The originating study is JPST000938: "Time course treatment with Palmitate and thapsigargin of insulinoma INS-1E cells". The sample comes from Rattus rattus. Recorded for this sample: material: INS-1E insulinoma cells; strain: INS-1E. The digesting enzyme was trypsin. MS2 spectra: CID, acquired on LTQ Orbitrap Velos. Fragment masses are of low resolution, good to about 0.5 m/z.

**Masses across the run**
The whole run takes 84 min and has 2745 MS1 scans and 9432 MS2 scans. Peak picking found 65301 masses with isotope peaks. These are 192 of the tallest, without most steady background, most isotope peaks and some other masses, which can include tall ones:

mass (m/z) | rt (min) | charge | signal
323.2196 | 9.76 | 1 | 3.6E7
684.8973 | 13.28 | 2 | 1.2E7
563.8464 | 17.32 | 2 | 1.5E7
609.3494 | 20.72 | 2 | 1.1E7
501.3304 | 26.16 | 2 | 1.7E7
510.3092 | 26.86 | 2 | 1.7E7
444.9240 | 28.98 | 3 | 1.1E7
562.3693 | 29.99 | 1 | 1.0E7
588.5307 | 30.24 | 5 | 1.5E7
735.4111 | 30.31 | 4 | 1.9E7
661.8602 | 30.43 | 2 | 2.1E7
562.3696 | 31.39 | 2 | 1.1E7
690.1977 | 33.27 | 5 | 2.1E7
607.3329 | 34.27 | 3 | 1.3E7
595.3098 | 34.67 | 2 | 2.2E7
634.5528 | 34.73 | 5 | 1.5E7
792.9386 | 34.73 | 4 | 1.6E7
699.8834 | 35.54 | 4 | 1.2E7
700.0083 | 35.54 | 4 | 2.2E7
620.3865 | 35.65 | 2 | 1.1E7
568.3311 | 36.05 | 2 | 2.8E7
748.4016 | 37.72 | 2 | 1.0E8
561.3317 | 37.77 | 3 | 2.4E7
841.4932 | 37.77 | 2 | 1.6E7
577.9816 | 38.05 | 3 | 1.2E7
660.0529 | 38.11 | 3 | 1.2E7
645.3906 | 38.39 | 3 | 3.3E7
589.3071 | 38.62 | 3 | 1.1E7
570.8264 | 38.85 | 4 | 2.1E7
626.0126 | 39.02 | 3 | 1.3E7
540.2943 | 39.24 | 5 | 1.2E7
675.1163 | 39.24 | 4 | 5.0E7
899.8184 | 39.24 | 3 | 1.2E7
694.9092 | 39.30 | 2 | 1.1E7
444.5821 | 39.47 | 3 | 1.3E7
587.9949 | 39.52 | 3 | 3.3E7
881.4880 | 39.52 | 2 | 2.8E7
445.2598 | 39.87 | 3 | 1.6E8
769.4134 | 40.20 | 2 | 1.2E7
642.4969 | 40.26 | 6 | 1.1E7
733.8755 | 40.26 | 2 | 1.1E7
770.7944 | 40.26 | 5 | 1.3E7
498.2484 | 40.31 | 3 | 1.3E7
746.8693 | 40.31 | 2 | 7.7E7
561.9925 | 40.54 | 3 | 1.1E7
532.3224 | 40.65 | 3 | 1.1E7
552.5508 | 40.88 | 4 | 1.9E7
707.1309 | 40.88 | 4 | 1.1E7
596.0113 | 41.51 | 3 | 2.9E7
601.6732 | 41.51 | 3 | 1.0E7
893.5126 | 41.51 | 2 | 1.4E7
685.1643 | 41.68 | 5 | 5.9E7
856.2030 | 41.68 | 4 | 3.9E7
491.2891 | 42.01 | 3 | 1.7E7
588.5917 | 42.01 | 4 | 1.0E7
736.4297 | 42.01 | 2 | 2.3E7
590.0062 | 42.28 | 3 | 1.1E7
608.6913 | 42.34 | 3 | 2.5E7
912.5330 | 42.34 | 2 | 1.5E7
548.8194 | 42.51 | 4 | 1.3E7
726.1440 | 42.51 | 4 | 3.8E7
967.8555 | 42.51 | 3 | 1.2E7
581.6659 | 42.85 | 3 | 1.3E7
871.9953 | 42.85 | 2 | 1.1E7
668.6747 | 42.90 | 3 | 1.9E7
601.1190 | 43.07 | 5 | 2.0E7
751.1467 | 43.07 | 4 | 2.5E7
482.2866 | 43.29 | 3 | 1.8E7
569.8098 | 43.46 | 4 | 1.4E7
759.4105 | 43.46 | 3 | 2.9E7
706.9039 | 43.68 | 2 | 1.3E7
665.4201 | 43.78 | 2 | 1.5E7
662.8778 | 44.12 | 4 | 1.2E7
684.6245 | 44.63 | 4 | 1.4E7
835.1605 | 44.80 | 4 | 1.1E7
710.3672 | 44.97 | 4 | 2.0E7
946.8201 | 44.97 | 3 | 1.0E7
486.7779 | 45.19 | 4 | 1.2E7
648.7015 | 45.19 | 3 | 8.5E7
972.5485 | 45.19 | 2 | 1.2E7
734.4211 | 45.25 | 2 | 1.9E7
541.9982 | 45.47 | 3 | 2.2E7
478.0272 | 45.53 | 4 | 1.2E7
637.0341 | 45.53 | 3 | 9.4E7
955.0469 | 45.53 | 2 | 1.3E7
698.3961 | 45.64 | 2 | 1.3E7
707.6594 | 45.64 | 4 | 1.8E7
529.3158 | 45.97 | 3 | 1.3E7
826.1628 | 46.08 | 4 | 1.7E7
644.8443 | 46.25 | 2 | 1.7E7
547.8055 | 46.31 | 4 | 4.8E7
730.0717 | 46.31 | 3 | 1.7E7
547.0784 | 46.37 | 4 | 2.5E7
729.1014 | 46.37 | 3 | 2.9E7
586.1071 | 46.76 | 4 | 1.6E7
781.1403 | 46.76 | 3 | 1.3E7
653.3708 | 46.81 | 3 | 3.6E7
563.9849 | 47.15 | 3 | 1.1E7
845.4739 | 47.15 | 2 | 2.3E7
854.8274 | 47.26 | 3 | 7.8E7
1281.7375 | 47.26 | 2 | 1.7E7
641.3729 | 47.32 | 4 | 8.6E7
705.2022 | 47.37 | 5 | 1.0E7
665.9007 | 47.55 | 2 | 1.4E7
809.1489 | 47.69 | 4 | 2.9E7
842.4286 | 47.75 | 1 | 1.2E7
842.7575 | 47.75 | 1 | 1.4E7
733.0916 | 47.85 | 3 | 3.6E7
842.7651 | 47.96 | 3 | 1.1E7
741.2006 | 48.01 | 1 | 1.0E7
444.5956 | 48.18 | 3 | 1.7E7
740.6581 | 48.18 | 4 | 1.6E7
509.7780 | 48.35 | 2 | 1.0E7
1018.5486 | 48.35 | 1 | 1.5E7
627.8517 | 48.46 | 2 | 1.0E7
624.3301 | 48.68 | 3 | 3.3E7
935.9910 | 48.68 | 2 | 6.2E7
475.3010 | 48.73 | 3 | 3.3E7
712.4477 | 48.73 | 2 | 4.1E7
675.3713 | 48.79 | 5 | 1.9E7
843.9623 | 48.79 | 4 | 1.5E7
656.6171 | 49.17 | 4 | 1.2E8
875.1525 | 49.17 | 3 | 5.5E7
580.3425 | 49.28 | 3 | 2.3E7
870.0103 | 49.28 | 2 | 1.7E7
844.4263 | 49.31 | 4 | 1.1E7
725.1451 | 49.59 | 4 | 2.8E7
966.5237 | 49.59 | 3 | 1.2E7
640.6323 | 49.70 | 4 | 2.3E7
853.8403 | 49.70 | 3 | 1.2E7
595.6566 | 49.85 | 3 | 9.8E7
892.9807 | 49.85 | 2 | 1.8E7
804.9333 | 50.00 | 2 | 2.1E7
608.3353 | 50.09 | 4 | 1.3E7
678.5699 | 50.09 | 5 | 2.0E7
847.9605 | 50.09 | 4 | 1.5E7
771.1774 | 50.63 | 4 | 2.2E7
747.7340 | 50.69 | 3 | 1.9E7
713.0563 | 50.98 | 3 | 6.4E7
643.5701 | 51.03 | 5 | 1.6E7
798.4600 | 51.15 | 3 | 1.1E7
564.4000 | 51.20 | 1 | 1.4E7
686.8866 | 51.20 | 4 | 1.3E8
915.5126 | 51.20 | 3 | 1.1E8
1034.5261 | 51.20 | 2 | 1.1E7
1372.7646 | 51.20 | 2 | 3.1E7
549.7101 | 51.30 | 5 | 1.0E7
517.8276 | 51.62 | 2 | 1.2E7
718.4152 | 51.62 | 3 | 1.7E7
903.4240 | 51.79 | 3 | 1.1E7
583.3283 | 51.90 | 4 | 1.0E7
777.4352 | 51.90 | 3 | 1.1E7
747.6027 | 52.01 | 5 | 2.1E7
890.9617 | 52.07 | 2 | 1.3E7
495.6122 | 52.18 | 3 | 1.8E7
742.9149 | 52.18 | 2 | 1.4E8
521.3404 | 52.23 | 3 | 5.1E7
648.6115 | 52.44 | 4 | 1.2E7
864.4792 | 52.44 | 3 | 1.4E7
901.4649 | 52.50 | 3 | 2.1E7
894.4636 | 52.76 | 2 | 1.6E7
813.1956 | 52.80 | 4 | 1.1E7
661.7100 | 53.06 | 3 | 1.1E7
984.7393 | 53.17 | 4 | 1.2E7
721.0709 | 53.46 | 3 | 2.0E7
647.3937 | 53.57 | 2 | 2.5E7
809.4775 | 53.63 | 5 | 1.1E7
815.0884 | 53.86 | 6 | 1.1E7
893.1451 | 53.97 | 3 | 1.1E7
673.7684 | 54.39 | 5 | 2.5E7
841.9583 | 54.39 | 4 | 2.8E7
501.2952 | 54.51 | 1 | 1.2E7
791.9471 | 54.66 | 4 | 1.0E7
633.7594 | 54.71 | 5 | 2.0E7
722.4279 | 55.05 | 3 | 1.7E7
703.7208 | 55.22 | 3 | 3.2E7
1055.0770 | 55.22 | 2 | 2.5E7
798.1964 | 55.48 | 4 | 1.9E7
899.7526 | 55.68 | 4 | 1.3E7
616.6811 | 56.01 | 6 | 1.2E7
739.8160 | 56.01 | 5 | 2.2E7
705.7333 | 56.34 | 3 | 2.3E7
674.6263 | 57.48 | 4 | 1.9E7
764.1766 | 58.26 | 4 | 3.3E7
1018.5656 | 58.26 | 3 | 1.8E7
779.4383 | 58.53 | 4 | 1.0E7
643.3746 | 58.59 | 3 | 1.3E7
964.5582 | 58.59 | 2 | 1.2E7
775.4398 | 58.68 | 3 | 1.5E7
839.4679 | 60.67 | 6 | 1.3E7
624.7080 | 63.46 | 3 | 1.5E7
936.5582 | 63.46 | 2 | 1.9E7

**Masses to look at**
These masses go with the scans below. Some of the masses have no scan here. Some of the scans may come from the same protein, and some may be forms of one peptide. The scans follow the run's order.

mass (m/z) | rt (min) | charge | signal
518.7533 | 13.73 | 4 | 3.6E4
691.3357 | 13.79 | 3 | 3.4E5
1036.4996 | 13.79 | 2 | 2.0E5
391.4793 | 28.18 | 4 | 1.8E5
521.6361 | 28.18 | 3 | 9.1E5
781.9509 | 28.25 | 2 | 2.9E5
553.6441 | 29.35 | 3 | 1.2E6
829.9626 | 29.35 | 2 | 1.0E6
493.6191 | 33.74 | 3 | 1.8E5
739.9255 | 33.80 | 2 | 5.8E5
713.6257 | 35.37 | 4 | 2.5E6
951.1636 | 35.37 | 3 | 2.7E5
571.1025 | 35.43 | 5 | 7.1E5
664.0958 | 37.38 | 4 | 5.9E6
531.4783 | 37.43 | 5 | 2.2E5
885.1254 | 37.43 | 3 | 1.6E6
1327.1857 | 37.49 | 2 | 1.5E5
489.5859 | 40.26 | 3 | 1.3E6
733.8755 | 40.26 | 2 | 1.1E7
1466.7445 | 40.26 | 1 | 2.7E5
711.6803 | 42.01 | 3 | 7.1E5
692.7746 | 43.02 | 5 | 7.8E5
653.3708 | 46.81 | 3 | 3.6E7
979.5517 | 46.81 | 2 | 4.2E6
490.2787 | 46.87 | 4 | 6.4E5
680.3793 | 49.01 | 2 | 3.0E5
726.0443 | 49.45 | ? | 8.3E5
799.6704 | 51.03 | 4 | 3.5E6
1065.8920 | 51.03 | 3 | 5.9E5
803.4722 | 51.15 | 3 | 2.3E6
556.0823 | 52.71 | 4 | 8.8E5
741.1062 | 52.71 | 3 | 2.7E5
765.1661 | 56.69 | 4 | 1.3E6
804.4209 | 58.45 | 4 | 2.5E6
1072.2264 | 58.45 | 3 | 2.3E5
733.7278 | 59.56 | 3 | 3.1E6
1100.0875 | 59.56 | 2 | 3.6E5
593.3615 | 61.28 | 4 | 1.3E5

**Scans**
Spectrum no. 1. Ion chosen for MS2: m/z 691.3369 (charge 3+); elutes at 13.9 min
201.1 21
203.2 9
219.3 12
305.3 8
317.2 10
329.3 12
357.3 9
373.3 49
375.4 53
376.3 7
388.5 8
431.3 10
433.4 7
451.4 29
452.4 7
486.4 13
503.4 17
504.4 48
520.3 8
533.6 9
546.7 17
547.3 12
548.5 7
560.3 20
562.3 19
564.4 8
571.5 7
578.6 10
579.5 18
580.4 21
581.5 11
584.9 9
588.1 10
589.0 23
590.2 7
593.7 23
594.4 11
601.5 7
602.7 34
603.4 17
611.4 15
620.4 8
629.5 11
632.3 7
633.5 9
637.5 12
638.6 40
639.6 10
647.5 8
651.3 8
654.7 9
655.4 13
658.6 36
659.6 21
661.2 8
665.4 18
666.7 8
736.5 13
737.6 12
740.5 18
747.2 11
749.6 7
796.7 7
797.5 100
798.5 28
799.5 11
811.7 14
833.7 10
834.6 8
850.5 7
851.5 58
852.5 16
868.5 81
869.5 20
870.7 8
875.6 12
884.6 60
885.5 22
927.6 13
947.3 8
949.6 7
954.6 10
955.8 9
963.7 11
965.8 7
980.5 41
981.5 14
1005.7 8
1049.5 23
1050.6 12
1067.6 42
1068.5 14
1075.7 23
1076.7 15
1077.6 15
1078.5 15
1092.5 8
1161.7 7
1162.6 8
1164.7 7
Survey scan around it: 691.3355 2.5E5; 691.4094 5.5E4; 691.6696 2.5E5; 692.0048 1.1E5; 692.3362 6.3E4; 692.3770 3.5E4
Suggested sequence: (+304.21)-TC(+57.02)VADESHAGC(+57.02)EK(+304.21) - confident, 99%
From: Albumin (ALB, P02769, Bos taurus), a common contaminant
Peak annotations: 797.5 y4; 868.5 y5; 851.5 b5; 1067.6 b7; 980.5 b6; 638.6 b9++; 602.7 b8++; 451.4 y1; 798.5 y4 13C; 1049.5 b7-H2O; 580.4 y2; 869.5 y5 13C; 740.5 y3; 665.4 b3; 503.4 y6++; 852.5 b5 13C; 611.4 y8++; 1068.5 b7 13C; 811.7 b12++; 981.5 b6 13C; 736.5 b4; 1050.6 b7-H2O 13C; 637.5 a3; 747.2 b11++; 629.5 b9-H2O++; 452.4 y1 13C; 433.4 y1-H2O; 850.5 y5-H2O

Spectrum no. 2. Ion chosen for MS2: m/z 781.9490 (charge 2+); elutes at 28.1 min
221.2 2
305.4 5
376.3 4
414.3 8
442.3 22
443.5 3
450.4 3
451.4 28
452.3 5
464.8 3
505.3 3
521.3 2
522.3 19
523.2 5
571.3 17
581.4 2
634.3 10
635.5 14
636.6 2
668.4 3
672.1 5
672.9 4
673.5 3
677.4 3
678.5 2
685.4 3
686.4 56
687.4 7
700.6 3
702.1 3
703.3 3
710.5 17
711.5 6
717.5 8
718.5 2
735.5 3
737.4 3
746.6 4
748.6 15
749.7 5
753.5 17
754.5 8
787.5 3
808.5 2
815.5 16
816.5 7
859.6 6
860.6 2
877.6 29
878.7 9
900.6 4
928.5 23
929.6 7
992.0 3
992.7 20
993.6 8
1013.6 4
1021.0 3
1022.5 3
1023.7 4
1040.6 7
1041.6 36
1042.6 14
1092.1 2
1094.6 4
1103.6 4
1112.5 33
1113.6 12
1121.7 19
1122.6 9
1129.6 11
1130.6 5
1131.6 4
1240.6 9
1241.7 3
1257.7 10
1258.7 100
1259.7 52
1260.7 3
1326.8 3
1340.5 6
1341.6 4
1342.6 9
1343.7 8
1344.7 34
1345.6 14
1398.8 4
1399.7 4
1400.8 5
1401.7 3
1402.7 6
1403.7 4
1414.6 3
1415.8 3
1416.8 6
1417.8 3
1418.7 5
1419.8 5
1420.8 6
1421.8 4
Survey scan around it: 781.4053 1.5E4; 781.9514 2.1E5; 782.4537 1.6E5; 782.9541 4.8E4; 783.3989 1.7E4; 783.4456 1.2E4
Suggested sequence: (+304.21)-HEDELLAK(+304.21) - confident, 99%
From: Myosin-9 (Myh9, Q62812, Rattus norvegicus)
Peak annotations: 686.4 b3; 1041.6 b6; 1112.5 b7; 877.6 y5; 451.4 y1; 928.5 b5; 442.3 b1; 992.7 y6; 1121.7 y7; 522.3 y2; 571.3 b2; 815.5 b4; 748.6 y4; 635.5 y3; 1042.6 b6 13C; 1113.6 b7 13C; 878.7 y5 13C; 1122.6 y7 13C; 414.3 a1; 993.6 y6 13C; 687.4 b3 13C; 929.6 b5 13C; 816.5 b4 13C; 859.6 y5-H2O; 452.3 y1 13C; 749.7 y4 13C; 523.2 y2 13C; 1013.6 a6; 1103.6 y7-H2O; 1094.6 b7-H2O; 787.5 a4; 668.4 b3-H2O; 636.6 y3 13C

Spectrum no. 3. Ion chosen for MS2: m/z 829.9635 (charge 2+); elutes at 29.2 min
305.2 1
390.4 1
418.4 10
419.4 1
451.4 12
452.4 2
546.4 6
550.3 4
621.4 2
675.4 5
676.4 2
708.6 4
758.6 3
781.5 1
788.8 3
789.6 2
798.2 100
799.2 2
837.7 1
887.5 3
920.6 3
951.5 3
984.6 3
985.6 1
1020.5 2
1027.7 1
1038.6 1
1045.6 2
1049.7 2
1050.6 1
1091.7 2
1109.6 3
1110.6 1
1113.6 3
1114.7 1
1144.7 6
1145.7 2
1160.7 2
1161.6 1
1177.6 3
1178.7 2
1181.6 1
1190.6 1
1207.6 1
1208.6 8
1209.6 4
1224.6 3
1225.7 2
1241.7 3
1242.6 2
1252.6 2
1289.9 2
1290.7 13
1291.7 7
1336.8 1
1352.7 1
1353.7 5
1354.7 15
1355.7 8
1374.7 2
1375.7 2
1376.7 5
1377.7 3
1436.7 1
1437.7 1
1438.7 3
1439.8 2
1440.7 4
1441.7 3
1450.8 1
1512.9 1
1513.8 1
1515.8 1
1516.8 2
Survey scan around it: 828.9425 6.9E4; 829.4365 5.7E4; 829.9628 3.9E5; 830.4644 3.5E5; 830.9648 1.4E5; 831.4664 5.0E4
Suggested sequence: (+304.21)-LQEM(+15.99)ESAVK(+304.21) - confident, 99%
From: Myosin-9 (Myh9, Q62812, Rattus norvegicus)
Peak annotations: 451.4 y1; 418.4 b1; 1208.6 b8; 546.4 b2; 675.4 b3; 708.6 y4; 1209.6 b8 13C; 550.3 y2; 1113.6 y7; 951.5 b5; 1241.7 y8; 1109.6 b7; 1224.6 y8-NH3; 984.6 y6; 621.4 y3; 1091.7 b7-H2O; 1242.6 y8 13C; 452.4 y1 13C; 1225.7 y8-NH3 13C; 676.4 b3 13C; 1114.7 y7 13C; 985.6 y6 13C; 419.4 b1 13C; 1110.6 b7 13C

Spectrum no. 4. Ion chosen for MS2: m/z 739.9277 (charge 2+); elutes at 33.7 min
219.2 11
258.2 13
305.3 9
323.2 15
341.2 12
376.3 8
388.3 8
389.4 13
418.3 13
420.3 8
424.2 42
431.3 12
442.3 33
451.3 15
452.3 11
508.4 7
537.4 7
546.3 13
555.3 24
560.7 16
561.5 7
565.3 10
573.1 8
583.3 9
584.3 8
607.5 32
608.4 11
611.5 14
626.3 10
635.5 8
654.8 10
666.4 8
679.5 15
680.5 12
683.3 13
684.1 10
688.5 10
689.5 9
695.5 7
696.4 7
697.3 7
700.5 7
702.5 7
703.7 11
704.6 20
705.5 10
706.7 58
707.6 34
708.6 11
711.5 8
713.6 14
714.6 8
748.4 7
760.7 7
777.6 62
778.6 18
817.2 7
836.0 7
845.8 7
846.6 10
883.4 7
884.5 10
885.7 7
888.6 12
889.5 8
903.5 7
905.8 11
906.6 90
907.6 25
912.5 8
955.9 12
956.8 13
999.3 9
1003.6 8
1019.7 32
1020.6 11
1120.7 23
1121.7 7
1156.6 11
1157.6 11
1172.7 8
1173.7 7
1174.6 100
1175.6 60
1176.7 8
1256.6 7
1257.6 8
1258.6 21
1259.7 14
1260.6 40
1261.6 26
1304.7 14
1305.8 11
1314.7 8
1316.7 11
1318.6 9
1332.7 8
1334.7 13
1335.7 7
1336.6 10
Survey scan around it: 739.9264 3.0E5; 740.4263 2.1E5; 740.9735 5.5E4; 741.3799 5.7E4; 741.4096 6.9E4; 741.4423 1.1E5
Suggested sequence: (+42.01)-AGSTTIEAVK(+304.21)R - confident, 99%
From: Tropomyosin alpha-3 chain (Tpm3, Q63610, Rattus norvegicus)
Peak annotations: 906.6 y5; 777.6 y4; 706.7 y3; 707.6 y3 13C; 442.3 b5-H2O; 607.5 y2; 1019.7 y6; 907.6 y5 13C; 555.3 b6-H2O; 1120.7 y7; 778.6 y4 13C; 611.5 y8++; 1304.7 b10; 258.2 b3; 888.6 y5-H2O; 341.2 b4-H2O; 608.4 y2 13C; 1305.8 b10 13C; 1020.6 y6 13C; 688.5 y3-H2O; 889.5 y5-H2O 13C; 1121.7 y7 13C; 760.7 y4-NH3; 702.5 b7

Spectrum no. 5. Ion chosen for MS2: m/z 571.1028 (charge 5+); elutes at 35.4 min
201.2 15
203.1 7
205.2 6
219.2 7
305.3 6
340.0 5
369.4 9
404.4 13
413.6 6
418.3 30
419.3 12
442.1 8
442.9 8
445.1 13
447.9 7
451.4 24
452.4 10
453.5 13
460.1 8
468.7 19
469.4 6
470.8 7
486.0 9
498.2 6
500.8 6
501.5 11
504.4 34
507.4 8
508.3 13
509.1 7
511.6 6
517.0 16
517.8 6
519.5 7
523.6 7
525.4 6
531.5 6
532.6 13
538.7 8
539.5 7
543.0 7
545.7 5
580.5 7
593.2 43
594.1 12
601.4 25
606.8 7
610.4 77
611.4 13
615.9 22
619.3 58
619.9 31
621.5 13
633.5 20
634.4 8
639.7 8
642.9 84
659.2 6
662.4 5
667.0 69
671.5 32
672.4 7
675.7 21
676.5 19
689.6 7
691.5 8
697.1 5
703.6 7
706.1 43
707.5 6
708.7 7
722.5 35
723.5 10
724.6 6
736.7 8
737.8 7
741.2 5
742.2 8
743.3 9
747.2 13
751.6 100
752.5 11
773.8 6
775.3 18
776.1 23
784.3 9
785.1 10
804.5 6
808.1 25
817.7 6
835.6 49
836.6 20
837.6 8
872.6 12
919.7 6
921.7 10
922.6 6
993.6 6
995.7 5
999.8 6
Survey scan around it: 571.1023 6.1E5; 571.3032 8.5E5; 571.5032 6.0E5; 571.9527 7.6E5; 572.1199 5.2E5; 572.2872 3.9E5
Suggested sequence: (+304.21)-K(+304.21)M(+15.99)EDGVGC(+57.02)LETAEEAK(+304.21)R - confident, 99%
From: Myosin-9 (Myh9, Q62812, Rattus norvegicus)
Peak annotations: 751.6 b8++; 642.9 b6++; 619.3 y8++; 706.1 y16+++; 593.2 b5++; 504.4 y10+++ or y6++; 671.5 b7++; 808.1 b9++; 404.4 y4++; 872.6 b10++; 369.4 b1++; 784.3 y11++; 507.4 b3++

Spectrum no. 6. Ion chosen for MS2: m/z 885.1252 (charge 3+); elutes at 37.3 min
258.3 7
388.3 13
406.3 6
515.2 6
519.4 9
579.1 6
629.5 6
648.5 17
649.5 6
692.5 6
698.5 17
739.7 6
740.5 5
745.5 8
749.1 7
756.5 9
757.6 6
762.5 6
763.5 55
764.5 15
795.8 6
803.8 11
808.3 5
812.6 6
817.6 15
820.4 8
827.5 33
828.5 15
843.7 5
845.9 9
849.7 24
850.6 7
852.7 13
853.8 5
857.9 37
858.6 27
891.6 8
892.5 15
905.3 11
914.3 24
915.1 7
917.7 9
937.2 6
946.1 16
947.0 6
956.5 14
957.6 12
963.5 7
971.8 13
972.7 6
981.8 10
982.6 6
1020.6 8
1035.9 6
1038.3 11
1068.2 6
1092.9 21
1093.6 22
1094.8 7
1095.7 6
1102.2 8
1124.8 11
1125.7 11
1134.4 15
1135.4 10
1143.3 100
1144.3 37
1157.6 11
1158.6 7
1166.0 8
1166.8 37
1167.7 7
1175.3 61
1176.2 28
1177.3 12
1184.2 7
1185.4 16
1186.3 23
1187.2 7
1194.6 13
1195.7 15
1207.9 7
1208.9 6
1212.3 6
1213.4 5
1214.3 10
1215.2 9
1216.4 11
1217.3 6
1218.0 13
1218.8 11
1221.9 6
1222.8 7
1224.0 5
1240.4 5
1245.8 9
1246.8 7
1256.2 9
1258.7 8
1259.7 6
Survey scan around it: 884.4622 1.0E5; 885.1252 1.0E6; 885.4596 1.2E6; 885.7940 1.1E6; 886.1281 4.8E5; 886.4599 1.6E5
Suggested sequence: (+304.21)-TLEDEAK(+304.21)THEAQIQEM(+15.99)R - confident, 99%
From: Myosin-9 (Myh9, Q62812, Rattus norvegicus)
Peak annotations: 763.5 b4; 1166.8 b15++; 827.5 b16+++; 698.5 b7++; 648.5 b3; 946.1 y13++; 892.5 b5; 764.5 b4 13C; 817.6 b9++; 1124.8 y16++; 1157.6 y9; 1038.3 b13++; 981.8 b12++; 917.7 b11++; 845.9 y11++; 519.4 b2; 1020.6 y8; 745.5 b4-H2O; 1258.7 y10; 820.4 y6; 1102.2 b14++; 891.6 y7; 749.1 b8++; 1158.6 y9 13C; 963.5 b6; 1259.7 y10 13C; 1068.2 y15++; 406.3 b1; 692.5 y5; 649.5 b3 13C; 1240.4 b16++

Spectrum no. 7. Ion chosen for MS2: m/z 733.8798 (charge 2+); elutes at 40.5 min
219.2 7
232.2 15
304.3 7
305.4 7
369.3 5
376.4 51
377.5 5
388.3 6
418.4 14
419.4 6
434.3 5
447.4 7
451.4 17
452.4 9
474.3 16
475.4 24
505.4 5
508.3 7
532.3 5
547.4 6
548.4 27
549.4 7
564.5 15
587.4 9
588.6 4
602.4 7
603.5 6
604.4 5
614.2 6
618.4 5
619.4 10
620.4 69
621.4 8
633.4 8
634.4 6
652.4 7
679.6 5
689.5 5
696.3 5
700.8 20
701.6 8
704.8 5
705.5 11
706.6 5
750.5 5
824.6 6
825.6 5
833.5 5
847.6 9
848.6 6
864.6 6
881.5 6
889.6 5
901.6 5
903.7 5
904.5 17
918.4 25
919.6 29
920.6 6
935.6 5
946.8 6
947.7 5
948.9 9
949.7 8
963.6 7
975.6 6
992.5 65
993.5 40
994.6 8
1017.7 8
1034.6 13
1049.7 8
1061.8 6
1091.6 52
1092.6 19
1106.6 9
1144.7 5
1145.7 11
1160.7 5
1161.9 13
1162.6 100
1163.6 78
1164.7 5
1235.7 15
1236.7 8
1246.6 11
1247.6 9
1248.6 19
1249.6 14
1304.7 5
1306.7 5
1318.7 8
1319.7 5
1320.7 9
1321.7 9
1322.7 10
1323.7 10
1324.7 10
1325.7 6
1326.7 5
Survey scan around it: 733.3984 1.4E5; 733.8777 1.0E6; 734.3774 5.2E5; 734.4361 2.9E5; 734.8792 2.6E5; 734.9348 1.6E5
Suggested sequence: (+304.21)-AVGW(+31.99)NELEGR - probable, 90%
From: Pterin-4-alpha-carbinolamine dehydratase (Pcbd1, P61459, Rattus norvegicus)
Peak annotations: 992.5 y8; 1091.6 y9; 376.4 b1; 918.4 y7-NH3; 475.4 b2; 1092.6 y9 13C; 474.3 y4; 232.2 y2; 1235.7 b8; 1106.6 b7; 1236.7 b8 13C; 447.4 a2; 864.6 b5; 975.6 b6-H2O; 377.5 b1 13C; 532.3 b3; 750.5 b4; 935.6 y7

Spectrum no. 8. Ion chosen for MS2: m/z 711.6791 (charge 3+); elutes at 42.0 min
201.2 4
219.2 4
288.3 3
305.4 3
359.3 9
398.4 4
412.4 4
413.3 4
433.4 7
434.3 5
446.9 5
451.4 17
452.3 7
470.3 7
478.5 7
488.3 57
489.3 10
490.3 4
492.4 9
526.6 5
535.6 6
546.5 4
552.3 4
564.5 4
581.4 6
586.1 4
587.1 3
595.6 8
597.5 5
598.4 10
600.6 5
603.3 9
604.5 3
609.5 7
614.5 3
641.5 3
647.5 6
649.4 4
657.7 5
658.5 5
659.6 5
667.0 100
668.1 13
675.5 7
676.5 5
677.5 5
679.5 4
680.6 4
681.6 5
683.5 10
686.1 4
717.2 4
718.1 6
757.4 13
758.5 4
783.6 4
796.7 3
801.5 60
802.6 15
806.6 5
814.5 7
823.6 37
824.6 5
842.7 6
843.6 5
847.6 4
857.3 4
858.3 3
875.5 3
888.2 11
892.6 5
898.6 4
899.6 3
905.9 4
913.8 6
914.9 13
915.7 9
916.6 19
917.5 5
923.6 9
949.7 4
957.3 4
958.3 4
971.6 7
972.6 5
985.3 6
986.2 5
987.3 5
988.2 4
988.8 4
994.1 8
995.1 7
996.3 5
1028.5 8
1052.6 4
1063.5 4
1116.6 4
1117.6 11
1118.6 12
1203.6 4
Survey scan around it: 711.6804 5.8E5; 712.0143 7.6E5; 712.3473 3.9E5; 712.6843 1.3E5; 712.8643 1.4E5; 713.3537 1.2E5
Suggested sequence: (+304.21)-GRGTFC(+57.02)SFDTPDEAIR - confident, 99%
From: 4-aminobutyrate aminotransferase, mitochondrial (Abat, P50554, Rattus norvegicus)
Peak annotations: 667.0 b9++; 801.5 y7; 488.3 y4; 823.6 b12++ or b5; 916.6 y8; 802.6 y7 13C; 914.9 b14-H2O++ or b14-NH3++; 888.2 b13++; 489.3 y4 13C; 683.5 y6-NH3; 359.3 y3; 492.4 b6++; 603.3 y5; 923.6 b14++; 917.5 y8 13C; 1063.5 y9; 1052.6 b7-H2O; 288.3 y2; 604.5 y5 13C

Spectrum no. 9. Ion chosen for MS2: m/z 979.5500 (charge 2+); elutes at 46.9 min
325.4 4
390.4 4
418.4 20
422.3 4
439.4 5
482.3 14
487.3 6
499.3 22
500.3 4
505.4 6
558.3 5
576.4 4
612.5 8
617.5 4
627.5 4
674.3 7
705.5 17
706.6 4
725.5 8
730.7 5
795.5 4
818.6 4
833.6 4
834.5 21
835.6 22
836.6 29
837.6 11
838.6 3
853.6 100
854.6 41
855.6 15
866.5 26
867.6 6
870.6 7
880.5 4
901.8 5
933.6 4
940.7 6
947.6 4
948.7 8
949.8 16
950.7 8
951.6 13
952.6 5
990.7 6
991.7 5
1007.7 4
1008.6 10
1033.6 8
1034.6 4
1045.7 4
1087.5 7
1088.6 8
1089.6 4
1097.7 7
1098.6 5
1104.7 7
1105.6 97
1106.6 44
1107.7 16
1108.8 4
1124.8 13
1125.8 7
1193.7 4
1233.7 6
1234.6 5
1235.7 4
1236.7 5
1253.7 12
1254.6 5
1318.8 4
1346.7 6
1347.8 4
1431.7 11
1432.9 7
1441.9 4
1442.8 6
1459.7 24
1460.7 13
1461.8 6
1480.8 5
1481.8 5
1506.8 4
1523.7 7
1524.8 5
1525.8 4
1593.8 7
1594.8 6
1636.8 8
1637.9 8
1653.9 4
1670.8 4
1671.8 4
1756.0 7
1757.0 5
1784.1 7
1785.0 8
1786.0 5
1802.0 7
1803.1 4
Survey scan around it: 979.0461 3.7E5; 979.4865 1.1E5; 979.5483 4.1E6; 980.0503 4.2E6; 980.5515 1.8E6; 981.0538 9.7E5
Suggested sequence: (+304.21)-LSAEERDQLLPNLR - confident, 99%
From: Pterin-4-alpha-carbinolamine dehydratase (Pcbd1, P61459, Rattus norvegicus)
Peak annotations: 853.6 y7; 1105.6 b7; 1106.6 b7 13C; 854.6 y7 13C; 1459.7 b10; 499.3 y4; 834.5 b5; 418.4 b1; 705.5 b4; 482.3 y4-NH3; 951.6 y8-NH3; 1460.7 b10 13C; 1124.8 y9; 1253.7 y10; 612.5 y5; 725.5 y6; 1088.6 b7-NH3; 1785.0 b13 13C; 1756.0 a13; 1523.7 y13-NH3; 1087.5 b7-H2O; 1784.1 b13; 1125.8 y9 13C; 487.3 b2-H2O; 990.7 b6; 1346.7 b9; 1442.8 b10-NH3; 505.4 b2; 1233.7 b8; 1236.7 y10-NH3; 1524.8 y13-NH3 13C; 991.7 b6 13C; 1234.6 b8 13C; 952.6 y8-NH3 13C; 1254.6 y10 13C; 576.4 b3; 1671.8 b12 13C; 1670.8 b12; 1653.9 b12-NH3; 500.3 y4 13C; 706.6 b4 13C; 1347.8 b9 13C; 1089.6 b7-NH3 13C; 390.4 a1; 627.5 y10++; 1441.9 b10-H2O

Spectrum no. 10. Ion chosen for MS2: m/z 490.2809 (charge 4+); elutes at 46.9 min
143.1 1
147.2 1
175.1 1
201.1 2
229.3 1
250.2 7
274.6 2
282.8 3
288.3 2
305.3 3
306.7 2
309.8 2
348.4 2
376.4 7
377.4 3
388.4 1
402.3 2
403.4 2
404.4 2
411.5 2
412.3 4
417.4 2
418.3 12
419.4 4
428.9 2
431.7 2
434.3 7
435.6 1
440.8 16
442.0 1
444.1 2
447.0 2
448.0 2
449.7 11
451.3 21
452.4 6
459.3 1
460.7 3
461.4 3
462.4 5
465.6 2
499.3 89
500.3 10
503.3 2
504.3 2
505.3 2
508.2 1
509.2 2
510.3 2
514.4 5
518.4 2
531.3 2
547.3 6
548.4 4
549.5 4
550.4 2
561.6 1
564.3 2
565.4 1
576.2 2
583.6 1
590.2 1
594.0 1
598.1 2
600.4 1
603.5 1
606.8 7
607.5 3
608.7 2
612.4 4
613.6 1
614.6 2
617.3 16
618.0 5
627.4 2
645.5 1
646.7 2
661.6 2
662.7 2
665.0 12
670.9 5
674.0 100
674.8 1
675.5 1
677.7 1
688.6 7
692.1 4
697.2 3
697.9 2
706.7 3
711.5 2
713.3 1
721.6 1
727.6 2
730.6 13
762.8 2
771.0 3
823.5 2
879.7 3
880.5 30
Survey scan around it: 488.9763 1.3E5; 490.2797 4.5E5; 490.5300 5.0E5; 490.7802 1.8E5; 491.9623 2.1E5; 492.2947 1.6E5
Same neutral mass as scan 9, at another charge and at about the same time. Shared peaks include that scan's b1, b2, y4, y5 and y10++.
Suggested sequence: (+304.21)-LSAEERDQLLPNLR - confident, 99%
From: Pterin-4-alpha-carbinolamine dehydratase (Pcbd1, P61459, Rattus norvegicus)
Peak annotations: 674.0 b9++; 499.3 y4; 617.3 b8++; 730.6 b10++; 418.3 b1; 665.0 b9-H2O++; 500.3 y4 13C; 692.1 y11++; 612.4 y5; 419.4 b1 13C; 505.3 b2; 402.3 y3; 627.4 y10++

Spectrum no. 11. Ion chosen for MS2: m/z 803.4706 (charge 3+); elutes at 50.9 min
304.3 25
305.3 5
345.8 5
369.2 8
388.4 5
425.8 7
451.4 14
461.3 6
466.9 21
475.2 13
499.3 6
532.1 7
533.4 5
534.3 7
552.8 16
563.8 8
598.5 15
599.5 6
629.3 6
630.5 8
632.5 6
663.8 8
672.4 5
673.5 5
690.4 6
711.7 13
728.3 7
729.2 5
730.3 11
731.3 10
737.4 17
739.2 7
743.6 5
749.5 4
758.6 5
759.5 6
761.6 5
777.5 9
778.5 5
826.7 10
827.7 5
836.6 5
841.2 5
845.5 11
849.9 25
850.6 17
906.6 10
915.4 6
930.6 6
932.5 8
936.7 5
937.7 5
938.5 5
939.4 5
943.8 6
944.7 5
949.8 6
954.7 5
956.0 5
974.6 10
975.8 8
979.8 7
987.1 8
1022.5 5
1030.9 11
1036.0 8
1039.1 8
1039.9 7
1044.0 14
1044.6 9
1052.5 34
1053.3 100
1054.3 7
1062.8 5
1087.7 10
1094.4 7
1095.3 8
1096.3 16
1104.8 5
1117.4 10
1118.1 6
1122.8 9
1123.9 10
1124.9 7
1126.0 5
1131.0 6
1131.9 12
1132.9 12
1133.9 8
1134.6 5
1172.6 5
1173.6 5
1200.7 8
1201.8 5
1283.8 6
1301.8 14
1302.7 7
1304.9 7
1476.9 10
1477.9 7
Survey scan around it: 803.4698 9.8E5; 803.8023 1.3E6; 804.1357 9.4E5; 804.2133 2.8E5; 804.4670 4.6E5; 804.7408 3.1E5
Suggested sequence: (+304.21)-K(+304.21)LVIIEGDLERTEER - confident, 99%
From: Tropomyosin alpha-3 chain (Tpm3, Q63610, Rattus norvegicus)
Peak annotations: 1053.3 b13++; 304.3 y2; 466.9 y7++; 737.4 b1; 850.6 b2; 552.8 y9++; 475.2 b3++; 1117.4 b14++; 1476.9 b8; 932.5 y7; 1304.9 b6; 534.3 y4; 1477.9 b8 13C; 949.8 b3; 690.4 y5; 1062.8 b4; 836.6 y14++

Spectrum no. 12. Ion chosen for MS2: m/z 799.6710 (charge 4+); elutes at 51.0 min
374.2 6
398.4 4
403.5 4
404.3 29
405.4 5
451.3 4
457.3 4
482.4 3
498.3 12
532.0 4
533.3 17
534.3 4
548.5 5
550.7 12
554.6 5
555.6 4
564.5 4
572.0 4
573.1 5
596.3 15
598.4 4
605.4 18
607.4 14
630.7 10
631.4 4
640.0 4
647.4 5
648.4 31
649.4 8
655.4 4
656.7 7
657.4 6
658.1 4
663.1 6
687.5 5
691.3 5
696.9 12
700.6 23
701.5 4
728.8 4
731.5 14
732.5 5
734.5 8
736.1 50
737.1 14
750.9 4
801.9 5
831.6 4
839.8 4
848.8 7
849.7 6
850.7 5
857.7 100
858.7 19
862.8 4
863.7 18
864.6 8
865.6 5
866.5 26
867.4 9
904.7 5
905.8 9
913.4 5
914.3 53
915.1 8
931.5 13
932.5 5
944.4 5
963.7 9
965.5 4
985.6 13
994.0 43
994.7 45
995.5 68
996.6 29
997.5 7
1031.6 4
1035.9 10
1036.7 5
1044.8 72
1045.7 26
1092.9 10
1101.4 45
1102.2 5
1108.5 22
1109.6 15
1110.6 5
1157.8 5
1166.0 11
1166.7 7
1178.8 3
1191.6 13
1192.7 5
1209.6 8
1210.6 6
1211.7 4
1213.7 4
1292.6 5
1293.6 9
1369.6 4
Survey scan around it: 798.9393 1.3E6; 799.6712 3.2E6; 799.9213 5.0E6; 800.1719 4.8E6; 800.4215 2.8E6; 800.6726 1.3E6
Suggested sequence: (+304.21)-VEDM(+15.99)AELTC(+57.02)LNEASVLHNLK(+304.21)ER - confident, 99%
From: Myosin-9 (Myh9, Q62812, Rattus norvegicus)
Peak annotations: 857.7 y12++; 1044.8 y15++; 995.5 b6; 914.3 y13++; 736.1 y10++; 1101.4 y16++; 994.0 y14++; 648.4 b3; 404.3 b1; 996.6 b6 13C; 866.5 b5; 700.6 y9++; 1108.5 b7; 863.7 b12++; 605.4 b8++; 533.3 b2; 1109.6 b7 13C; 607.4 y7++; 931.5 y21+++; 1191.6 b8-H2O; 498.3 b6++; 696.9 y15+++; 1166.0 y17++; 963.7 y5; 867.4 b5 13C; 734.5 y16+++; 649.4 b3 13C; 1209.6 b8; 1210.6 b8 13C; 1192.7 b8-H2O 13C; 405.4 b1 13C; 1369.6 b9; 534.3 b2 13C; 1213.7 y7

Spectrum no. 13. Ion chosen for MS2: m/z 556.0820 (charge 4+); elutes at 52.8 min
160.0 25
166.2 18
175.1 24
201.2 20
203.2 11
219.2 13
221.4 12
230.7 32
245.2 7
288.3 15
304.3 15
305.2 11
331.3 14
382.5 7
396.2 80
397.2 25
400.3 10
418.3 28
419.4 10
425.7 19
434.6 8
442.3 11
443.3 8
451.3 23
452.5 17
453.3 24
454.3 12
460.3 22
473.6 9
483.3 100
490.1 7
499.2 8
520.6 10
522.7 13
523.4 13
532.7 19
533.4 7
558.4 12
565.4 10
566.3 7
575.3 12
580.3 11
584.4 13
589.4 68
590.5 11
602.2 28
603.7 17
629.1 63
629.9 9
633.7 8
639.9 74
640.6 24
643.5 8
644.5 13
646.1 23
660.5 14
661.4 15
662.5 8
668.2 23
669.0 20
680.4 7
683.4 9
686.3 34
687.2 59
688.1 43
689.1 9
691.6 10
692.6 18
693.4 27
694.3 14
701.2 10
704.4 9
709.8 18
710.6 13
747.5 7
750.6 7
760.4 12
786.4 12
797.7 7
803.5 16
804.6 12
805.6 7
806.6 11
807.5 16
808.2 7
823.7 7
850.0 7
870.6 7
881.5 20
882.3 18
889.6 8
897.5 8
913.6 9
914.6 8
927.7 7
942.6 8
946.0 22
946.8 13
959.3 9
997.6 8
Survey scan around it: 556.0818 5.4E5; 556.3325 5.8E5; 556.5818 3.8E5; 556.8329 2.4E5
Suggested sequence: (+304.21)-LK(+304.21)DVLLQVEDERR - confident, 99%
From: Myosin-9 (Myh9, Q62812, Rattus norvegicus)
Peak annotations: 483.3 b3++; 589.4 b5++; 629.1 y10++; 686.3 y11++; 230.7 y3++; 418.3 b1; 175.1 y1; 646.1 b6++; 946.0 b11++; 460.3 y3; 881.5 b10++; 803.5 y6; 331.3 y2; 575.3 y4; 419.4 b1 13C; 704.4 y5; 750.6 b8-H2O++

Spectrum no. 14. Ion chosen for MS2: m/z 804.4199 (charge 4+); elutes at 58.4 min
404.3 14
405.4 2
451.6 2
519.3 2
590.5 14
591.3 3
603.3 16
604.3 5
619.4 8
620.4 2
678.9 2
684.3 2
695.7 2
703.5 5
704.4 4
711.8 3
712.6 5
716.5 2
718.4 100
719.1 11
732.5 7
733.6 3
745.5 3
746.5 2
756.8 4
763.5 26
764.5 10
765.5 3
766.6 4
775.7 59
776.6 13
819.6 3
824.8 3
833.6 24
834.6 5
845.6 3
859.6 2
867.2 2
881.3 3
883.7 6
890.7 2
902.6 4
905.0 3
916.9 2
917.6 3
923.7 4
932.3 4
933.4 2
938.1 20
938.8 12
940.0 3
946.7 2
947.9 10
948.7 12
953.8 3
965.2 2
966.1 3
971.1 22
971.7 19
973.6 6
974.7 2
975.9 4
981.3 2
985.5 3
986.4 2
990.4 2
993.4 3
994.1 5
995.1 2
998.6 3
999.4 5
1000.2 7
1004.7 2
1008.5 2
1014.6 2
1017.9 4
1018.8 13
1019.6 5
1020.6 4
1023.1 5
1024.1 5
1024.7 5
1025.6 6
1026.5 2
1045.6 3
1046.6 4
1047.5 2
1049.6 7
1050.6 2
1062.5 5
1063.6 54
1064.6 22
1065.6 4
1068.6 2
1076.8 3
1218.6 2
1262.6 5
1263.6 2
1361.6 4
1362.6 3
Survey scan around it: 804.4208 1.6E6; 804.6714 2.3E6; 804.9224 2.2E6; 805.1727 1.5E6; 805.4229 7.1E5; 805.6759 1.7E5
Suggested sequence: (+304.21)-VTNLSEDTRETDLQELFRPFGSISR - confident, 99%
From: Eukaryotic translation initiation factor 3 subunit G (Eif3g, Q5RK09, Rattus norvegicus)
Peak annotations: 718.4 y18+++; 775.7 y13++; 1063.6 b7; 763.5 y7; 833.6 b12++; 1064.6 b7 13C; 938.1 y24+++; 590.5 y10++; 404.3 b1; 1018.8 b15++; 948.7 b6; 947.9 y16++; 764.5 y7 13C; 619.4 b3; 732.5 b4; 1049.6 y9-NH3; 902.6 y8-NH3; 733.6 b4 13C; 1045.6 b7-H2O; 819.6 b5; 620.4 b3 13C; 405.4 b1 13C; 1050.6 y9-NH3 13C

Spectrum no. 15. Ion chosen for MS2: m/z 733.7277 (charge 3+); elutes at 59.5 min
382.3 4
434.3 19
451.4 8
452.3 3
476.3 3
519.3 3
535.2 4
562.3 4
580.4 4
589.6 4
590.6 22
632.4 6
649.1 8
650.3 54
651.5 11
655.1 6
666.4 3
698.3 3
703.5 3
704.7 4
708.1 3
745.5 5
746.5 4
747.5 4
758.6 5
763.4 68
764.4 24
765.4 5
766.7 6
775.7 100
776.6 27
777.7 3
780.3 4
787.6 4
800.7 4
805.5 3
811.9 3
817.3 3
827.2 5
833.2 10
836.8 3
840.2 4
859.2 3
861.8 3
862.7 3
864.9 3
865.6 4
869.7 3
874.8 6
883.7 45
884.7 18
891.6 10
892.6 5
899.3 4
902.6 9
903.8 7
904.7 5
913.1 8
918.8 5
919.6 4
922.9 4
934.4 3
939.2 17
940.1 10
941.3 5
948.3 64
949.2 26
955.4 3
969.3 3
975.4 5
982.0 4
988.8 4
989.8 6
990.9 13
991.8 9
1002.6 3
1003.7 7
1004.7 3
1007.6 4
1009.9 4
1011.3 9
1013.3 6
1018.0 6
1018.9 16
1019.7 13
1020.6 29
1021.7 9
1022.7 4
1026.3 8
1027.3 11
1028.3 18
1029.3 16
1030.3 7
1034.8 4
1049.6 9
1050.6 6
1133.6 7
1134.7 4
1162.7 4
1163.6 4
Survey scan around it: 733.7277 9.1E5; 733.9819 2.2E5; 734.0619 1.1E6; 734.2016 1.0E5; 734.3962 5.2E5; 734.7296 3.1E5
Suggested sequence: (+304.21)-ETDLQELFRPFGSISR - confident, 99%
From: Eukaryotic translation initiation factor 3 subunit G (Eif3g, Q5RK09, Rattus norvegicus)
Peak annotations: 775.7 y13++; 763.4 y7 or b4; 650.3 b3; 883.7 y15++; 1020.6 b6; 590.6 y10++; 434.3 b1; 651.5 b3 13C; 891.6 b5; 833.2 y14++; 1049.6 y9-NH3; 1021.7 b6 13C; 913.1 b13++; 451.4 y8-H2O++; 1133.6 b7; 1050.6 y9-NH3 13C; 892.6 b5 13C; 1134.7 b7 13C; 535.2 b2; 519.3 y5; 666.4 y6

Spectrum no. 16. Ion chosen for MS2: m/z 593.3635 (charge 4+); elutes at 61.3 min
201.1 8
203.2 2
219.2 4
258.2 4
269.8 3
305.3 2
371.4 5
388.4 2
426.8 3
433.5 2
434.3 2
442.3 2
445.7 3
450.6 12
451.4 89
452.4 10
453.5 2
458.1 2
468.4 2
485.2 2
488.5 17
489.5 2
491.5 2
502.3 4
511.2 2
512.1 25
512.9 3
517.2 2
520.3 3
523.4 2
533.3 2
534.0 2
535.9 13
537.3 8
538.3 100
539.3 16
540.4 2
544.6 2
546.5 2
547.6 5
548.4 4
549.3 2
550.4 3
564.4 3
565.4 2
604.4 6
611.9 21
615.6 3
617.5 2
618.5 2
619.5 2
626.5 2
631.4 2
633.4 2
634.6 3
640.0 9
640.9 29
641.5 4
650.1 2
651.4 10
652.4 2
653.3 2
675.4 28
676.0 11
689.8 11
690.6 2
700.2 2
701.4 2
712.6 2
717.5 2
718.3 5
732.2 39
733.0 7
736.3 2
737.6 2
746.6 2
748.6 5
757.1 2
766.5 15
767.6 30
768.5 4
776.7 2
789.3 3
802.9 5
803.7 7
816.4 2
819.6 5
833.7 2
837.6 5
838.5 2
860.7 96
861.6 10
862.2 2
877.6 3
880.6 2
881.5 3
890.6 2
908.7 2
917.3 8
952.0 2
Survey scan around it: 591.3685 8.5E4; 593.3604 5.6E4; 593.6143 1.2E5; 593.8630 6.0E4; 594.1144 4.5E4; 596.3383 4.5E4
Suggested sequence: (+304.21)-EK(+304.21)DILAAIAADLSK(+304.21) - confident, 99%
From: Aldehyde dehydrogenase family 3 member A2 (Aldh3a2, P30839, Rattus norvegicus)
Peak annotations: 538.3 y2; 860.7 b11++; 451.4 y1; 732.2 b8++; 767.6 b9++; 675.4 b7++; 539.3 y2 13C; 766.5 y4; 651.4 y3; 452.4 y1 13C; 640.0 b6++; 837.6 y5; 652.4 y3 13C; 838.5 y5 13C

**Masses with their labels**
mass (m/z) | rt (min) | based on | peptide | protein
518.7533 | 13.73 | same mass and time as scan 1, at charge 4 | (+304.21)-TC(+57.02)VADESHAGC(+57.02)EK(+304.21) | ALB of Bos taurus, a contaminant
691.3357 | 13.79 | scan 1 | (+304.21)-TC(+57.02)VADESHAGC(+57.02)EK(+304.21) | ALB of Bos taurus, a contaminant
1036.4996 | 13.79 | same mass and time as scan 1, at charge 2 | (+304.21)-TC(+57.02)VADESHAGC(+57.02)EK(+304.21) | ALB of Bos taurus, a contaminant
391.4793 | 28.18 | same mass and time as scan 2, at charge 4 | (+304.21)-HEDELLAK(+304.21) | Myh9
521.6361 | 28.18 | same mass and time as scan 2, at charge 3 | (+304.21)-HEDELLAK(+304.21) | Myh9
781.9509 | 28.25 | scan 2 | (+304.21)-HEDELLAK(+304.21) | Myh9
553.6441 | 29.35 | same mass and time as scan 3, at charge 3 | (+304.21)-LQEM(+15.99)ESAVK(+304.21) | Myh9
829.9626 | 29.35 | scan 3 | (+304.21)-LQEM(+15.99)ESAVK(+304.21) | Myh9
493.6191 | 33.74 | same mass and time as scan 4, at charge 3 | (+42.01)-AGSTTIEAVK(+304.21)R | Tpm3
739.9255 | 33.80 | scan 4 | (+42.01)-AGSTTIEAVK(+304.21)R | Tpm3
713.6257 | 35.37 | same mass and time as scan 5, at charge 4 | (+304.21)-K(+304.21)M(+15.99)EDGVGC(+57.02)LETAEEAK(+304.21)R | Myh9
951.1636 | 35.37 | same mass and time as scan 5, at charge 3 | (+304.21)-K(+304.21)M(+15.99)EDGVGC(+57.02)LETAEEAK(+304.21)R | Myh9
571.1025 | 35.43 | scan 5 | (+304.21)-K(+304.21)M(+15.99)EDGVGC(+57.02)LETAEEAK(+304.21)R | Myh9
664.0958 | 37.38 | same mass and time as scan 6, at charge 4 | (+304.21)-TLEDEAK(+304.21)THEAQIQEM(+15.99)R | Myh9
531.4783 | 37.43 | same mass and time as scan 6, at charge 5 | (+304.21)-TLEDEAK(+304.21)THEAQIQEM(+15.99)R | Myh9
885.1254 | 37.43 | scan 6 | (+304.21)-TLEDEAK(+304.21)THEAQIQEM(+15.99)R | Myh9
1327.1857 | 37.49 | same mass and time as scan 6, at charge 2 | (+304.21)-TLEDEAK(+304.21)THEAQIQEM(+15.99)R | Myh9
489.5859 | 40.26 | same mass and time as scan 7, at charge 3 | (+304.21)-AVGW(+31.99)NELEGR | Pcbd1
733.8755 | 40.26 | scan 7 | (+304.21)-AVGW(+31.99)NELEGR | Pcbd1
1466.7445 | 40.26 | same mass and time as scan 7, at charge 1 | (+304.21)-AVGW(+31.99)NELEGR | Pcbd1
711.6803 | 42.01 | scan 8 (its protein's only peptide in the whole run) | (+304.21)-GRGTFC(+57.02)SFDTPDEAIR | Abat (rests on one peptide)
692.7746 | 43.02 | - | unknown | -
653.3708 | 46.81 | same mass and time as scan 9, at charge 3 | (+304.21)-LSAEERDQLLPNLR | Pcbd1
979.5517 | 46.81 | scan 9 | (+304.21)-LSAEERDQLLPNLR | Pcbd1
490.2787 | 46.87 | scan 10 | (+304.21)-LSAEERDQLLPNLR | Pcbd1
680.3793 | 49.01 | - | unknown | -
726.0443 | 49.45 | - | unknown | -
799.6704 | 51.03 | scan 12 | (+304.21)-VEDM(+15.99)AELTC(+57.02)LNEASVLHNLK(+304.21)ER | Myh9
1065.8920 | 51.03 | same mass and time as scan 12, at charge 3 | (+304.21)-VEDM(+15.99)AELTC(+57.02)LNEASVLHNLK(+304.21)ER | Myh9
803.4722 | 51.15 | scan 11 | (+304.21)-K(+304.21)LVIIEGDLERTEER | Tpm3
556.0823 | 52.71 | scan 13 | (+304.21)-LK(+304.21)DVLLQVEDERR | Myh9
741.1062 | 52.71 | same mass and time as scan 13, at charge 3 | (+304.21)-LK(+304.21)DVLLQVEDERR | Myh9
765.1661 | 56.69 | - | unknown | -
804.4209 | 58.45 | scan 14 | (+304.21)-VTNLSEDTRETDLQELFRPFGSISR | Eif3g
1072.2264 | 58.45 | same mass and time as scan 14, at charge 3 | (+304.21)-VTNLSEDTRETDLQELFRPFGSISR | Eif3g
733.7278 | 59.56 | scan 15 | (+304.21)-ETDLQELFRPFGSISR | Eif3g
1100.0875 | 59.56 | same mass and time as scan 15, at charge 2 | (+304.21)-ETDLQELFRPFGSISR | Eif3g
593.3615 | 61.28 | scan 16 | (+304.21)-EK(+304.21)DILAAIAADLSK(+304.21) | Aldh3a2

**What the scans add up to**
- Scans 2, 3, 5, 6, 12 and 13: 6 peptides of Myosin-9 (Myh9, Q62812, Rattus norvegicus). These scans cover residues 83-104, 843-850, 1175-1191, 1373-1389, 1795-1803 and 1845-1857 of its 1961 residues.
- Scans 4 and 11: 2 peptides of Tropomyosin alpha-3 chain (Tpm3, Q63610, Rattus norvegicus). These scans cover residues 2-12 and 132-146 of its 248 residues.
- Scans 7, 9 and 10: 2 peptides of Pterin-4-alpha-carbinolamine dehydratase (Pcbd1, P61459, Rattus norvegicus). These scans cover residues 8-31 of its 104 residues.
- Scans 14 and 15: 2 peptides of Eukaryotic translation initiation factor 3 subunit G (Eif3g, Q5RK09, Rattus norvegicus). These scans cover residues 243-267 of its 320 residues.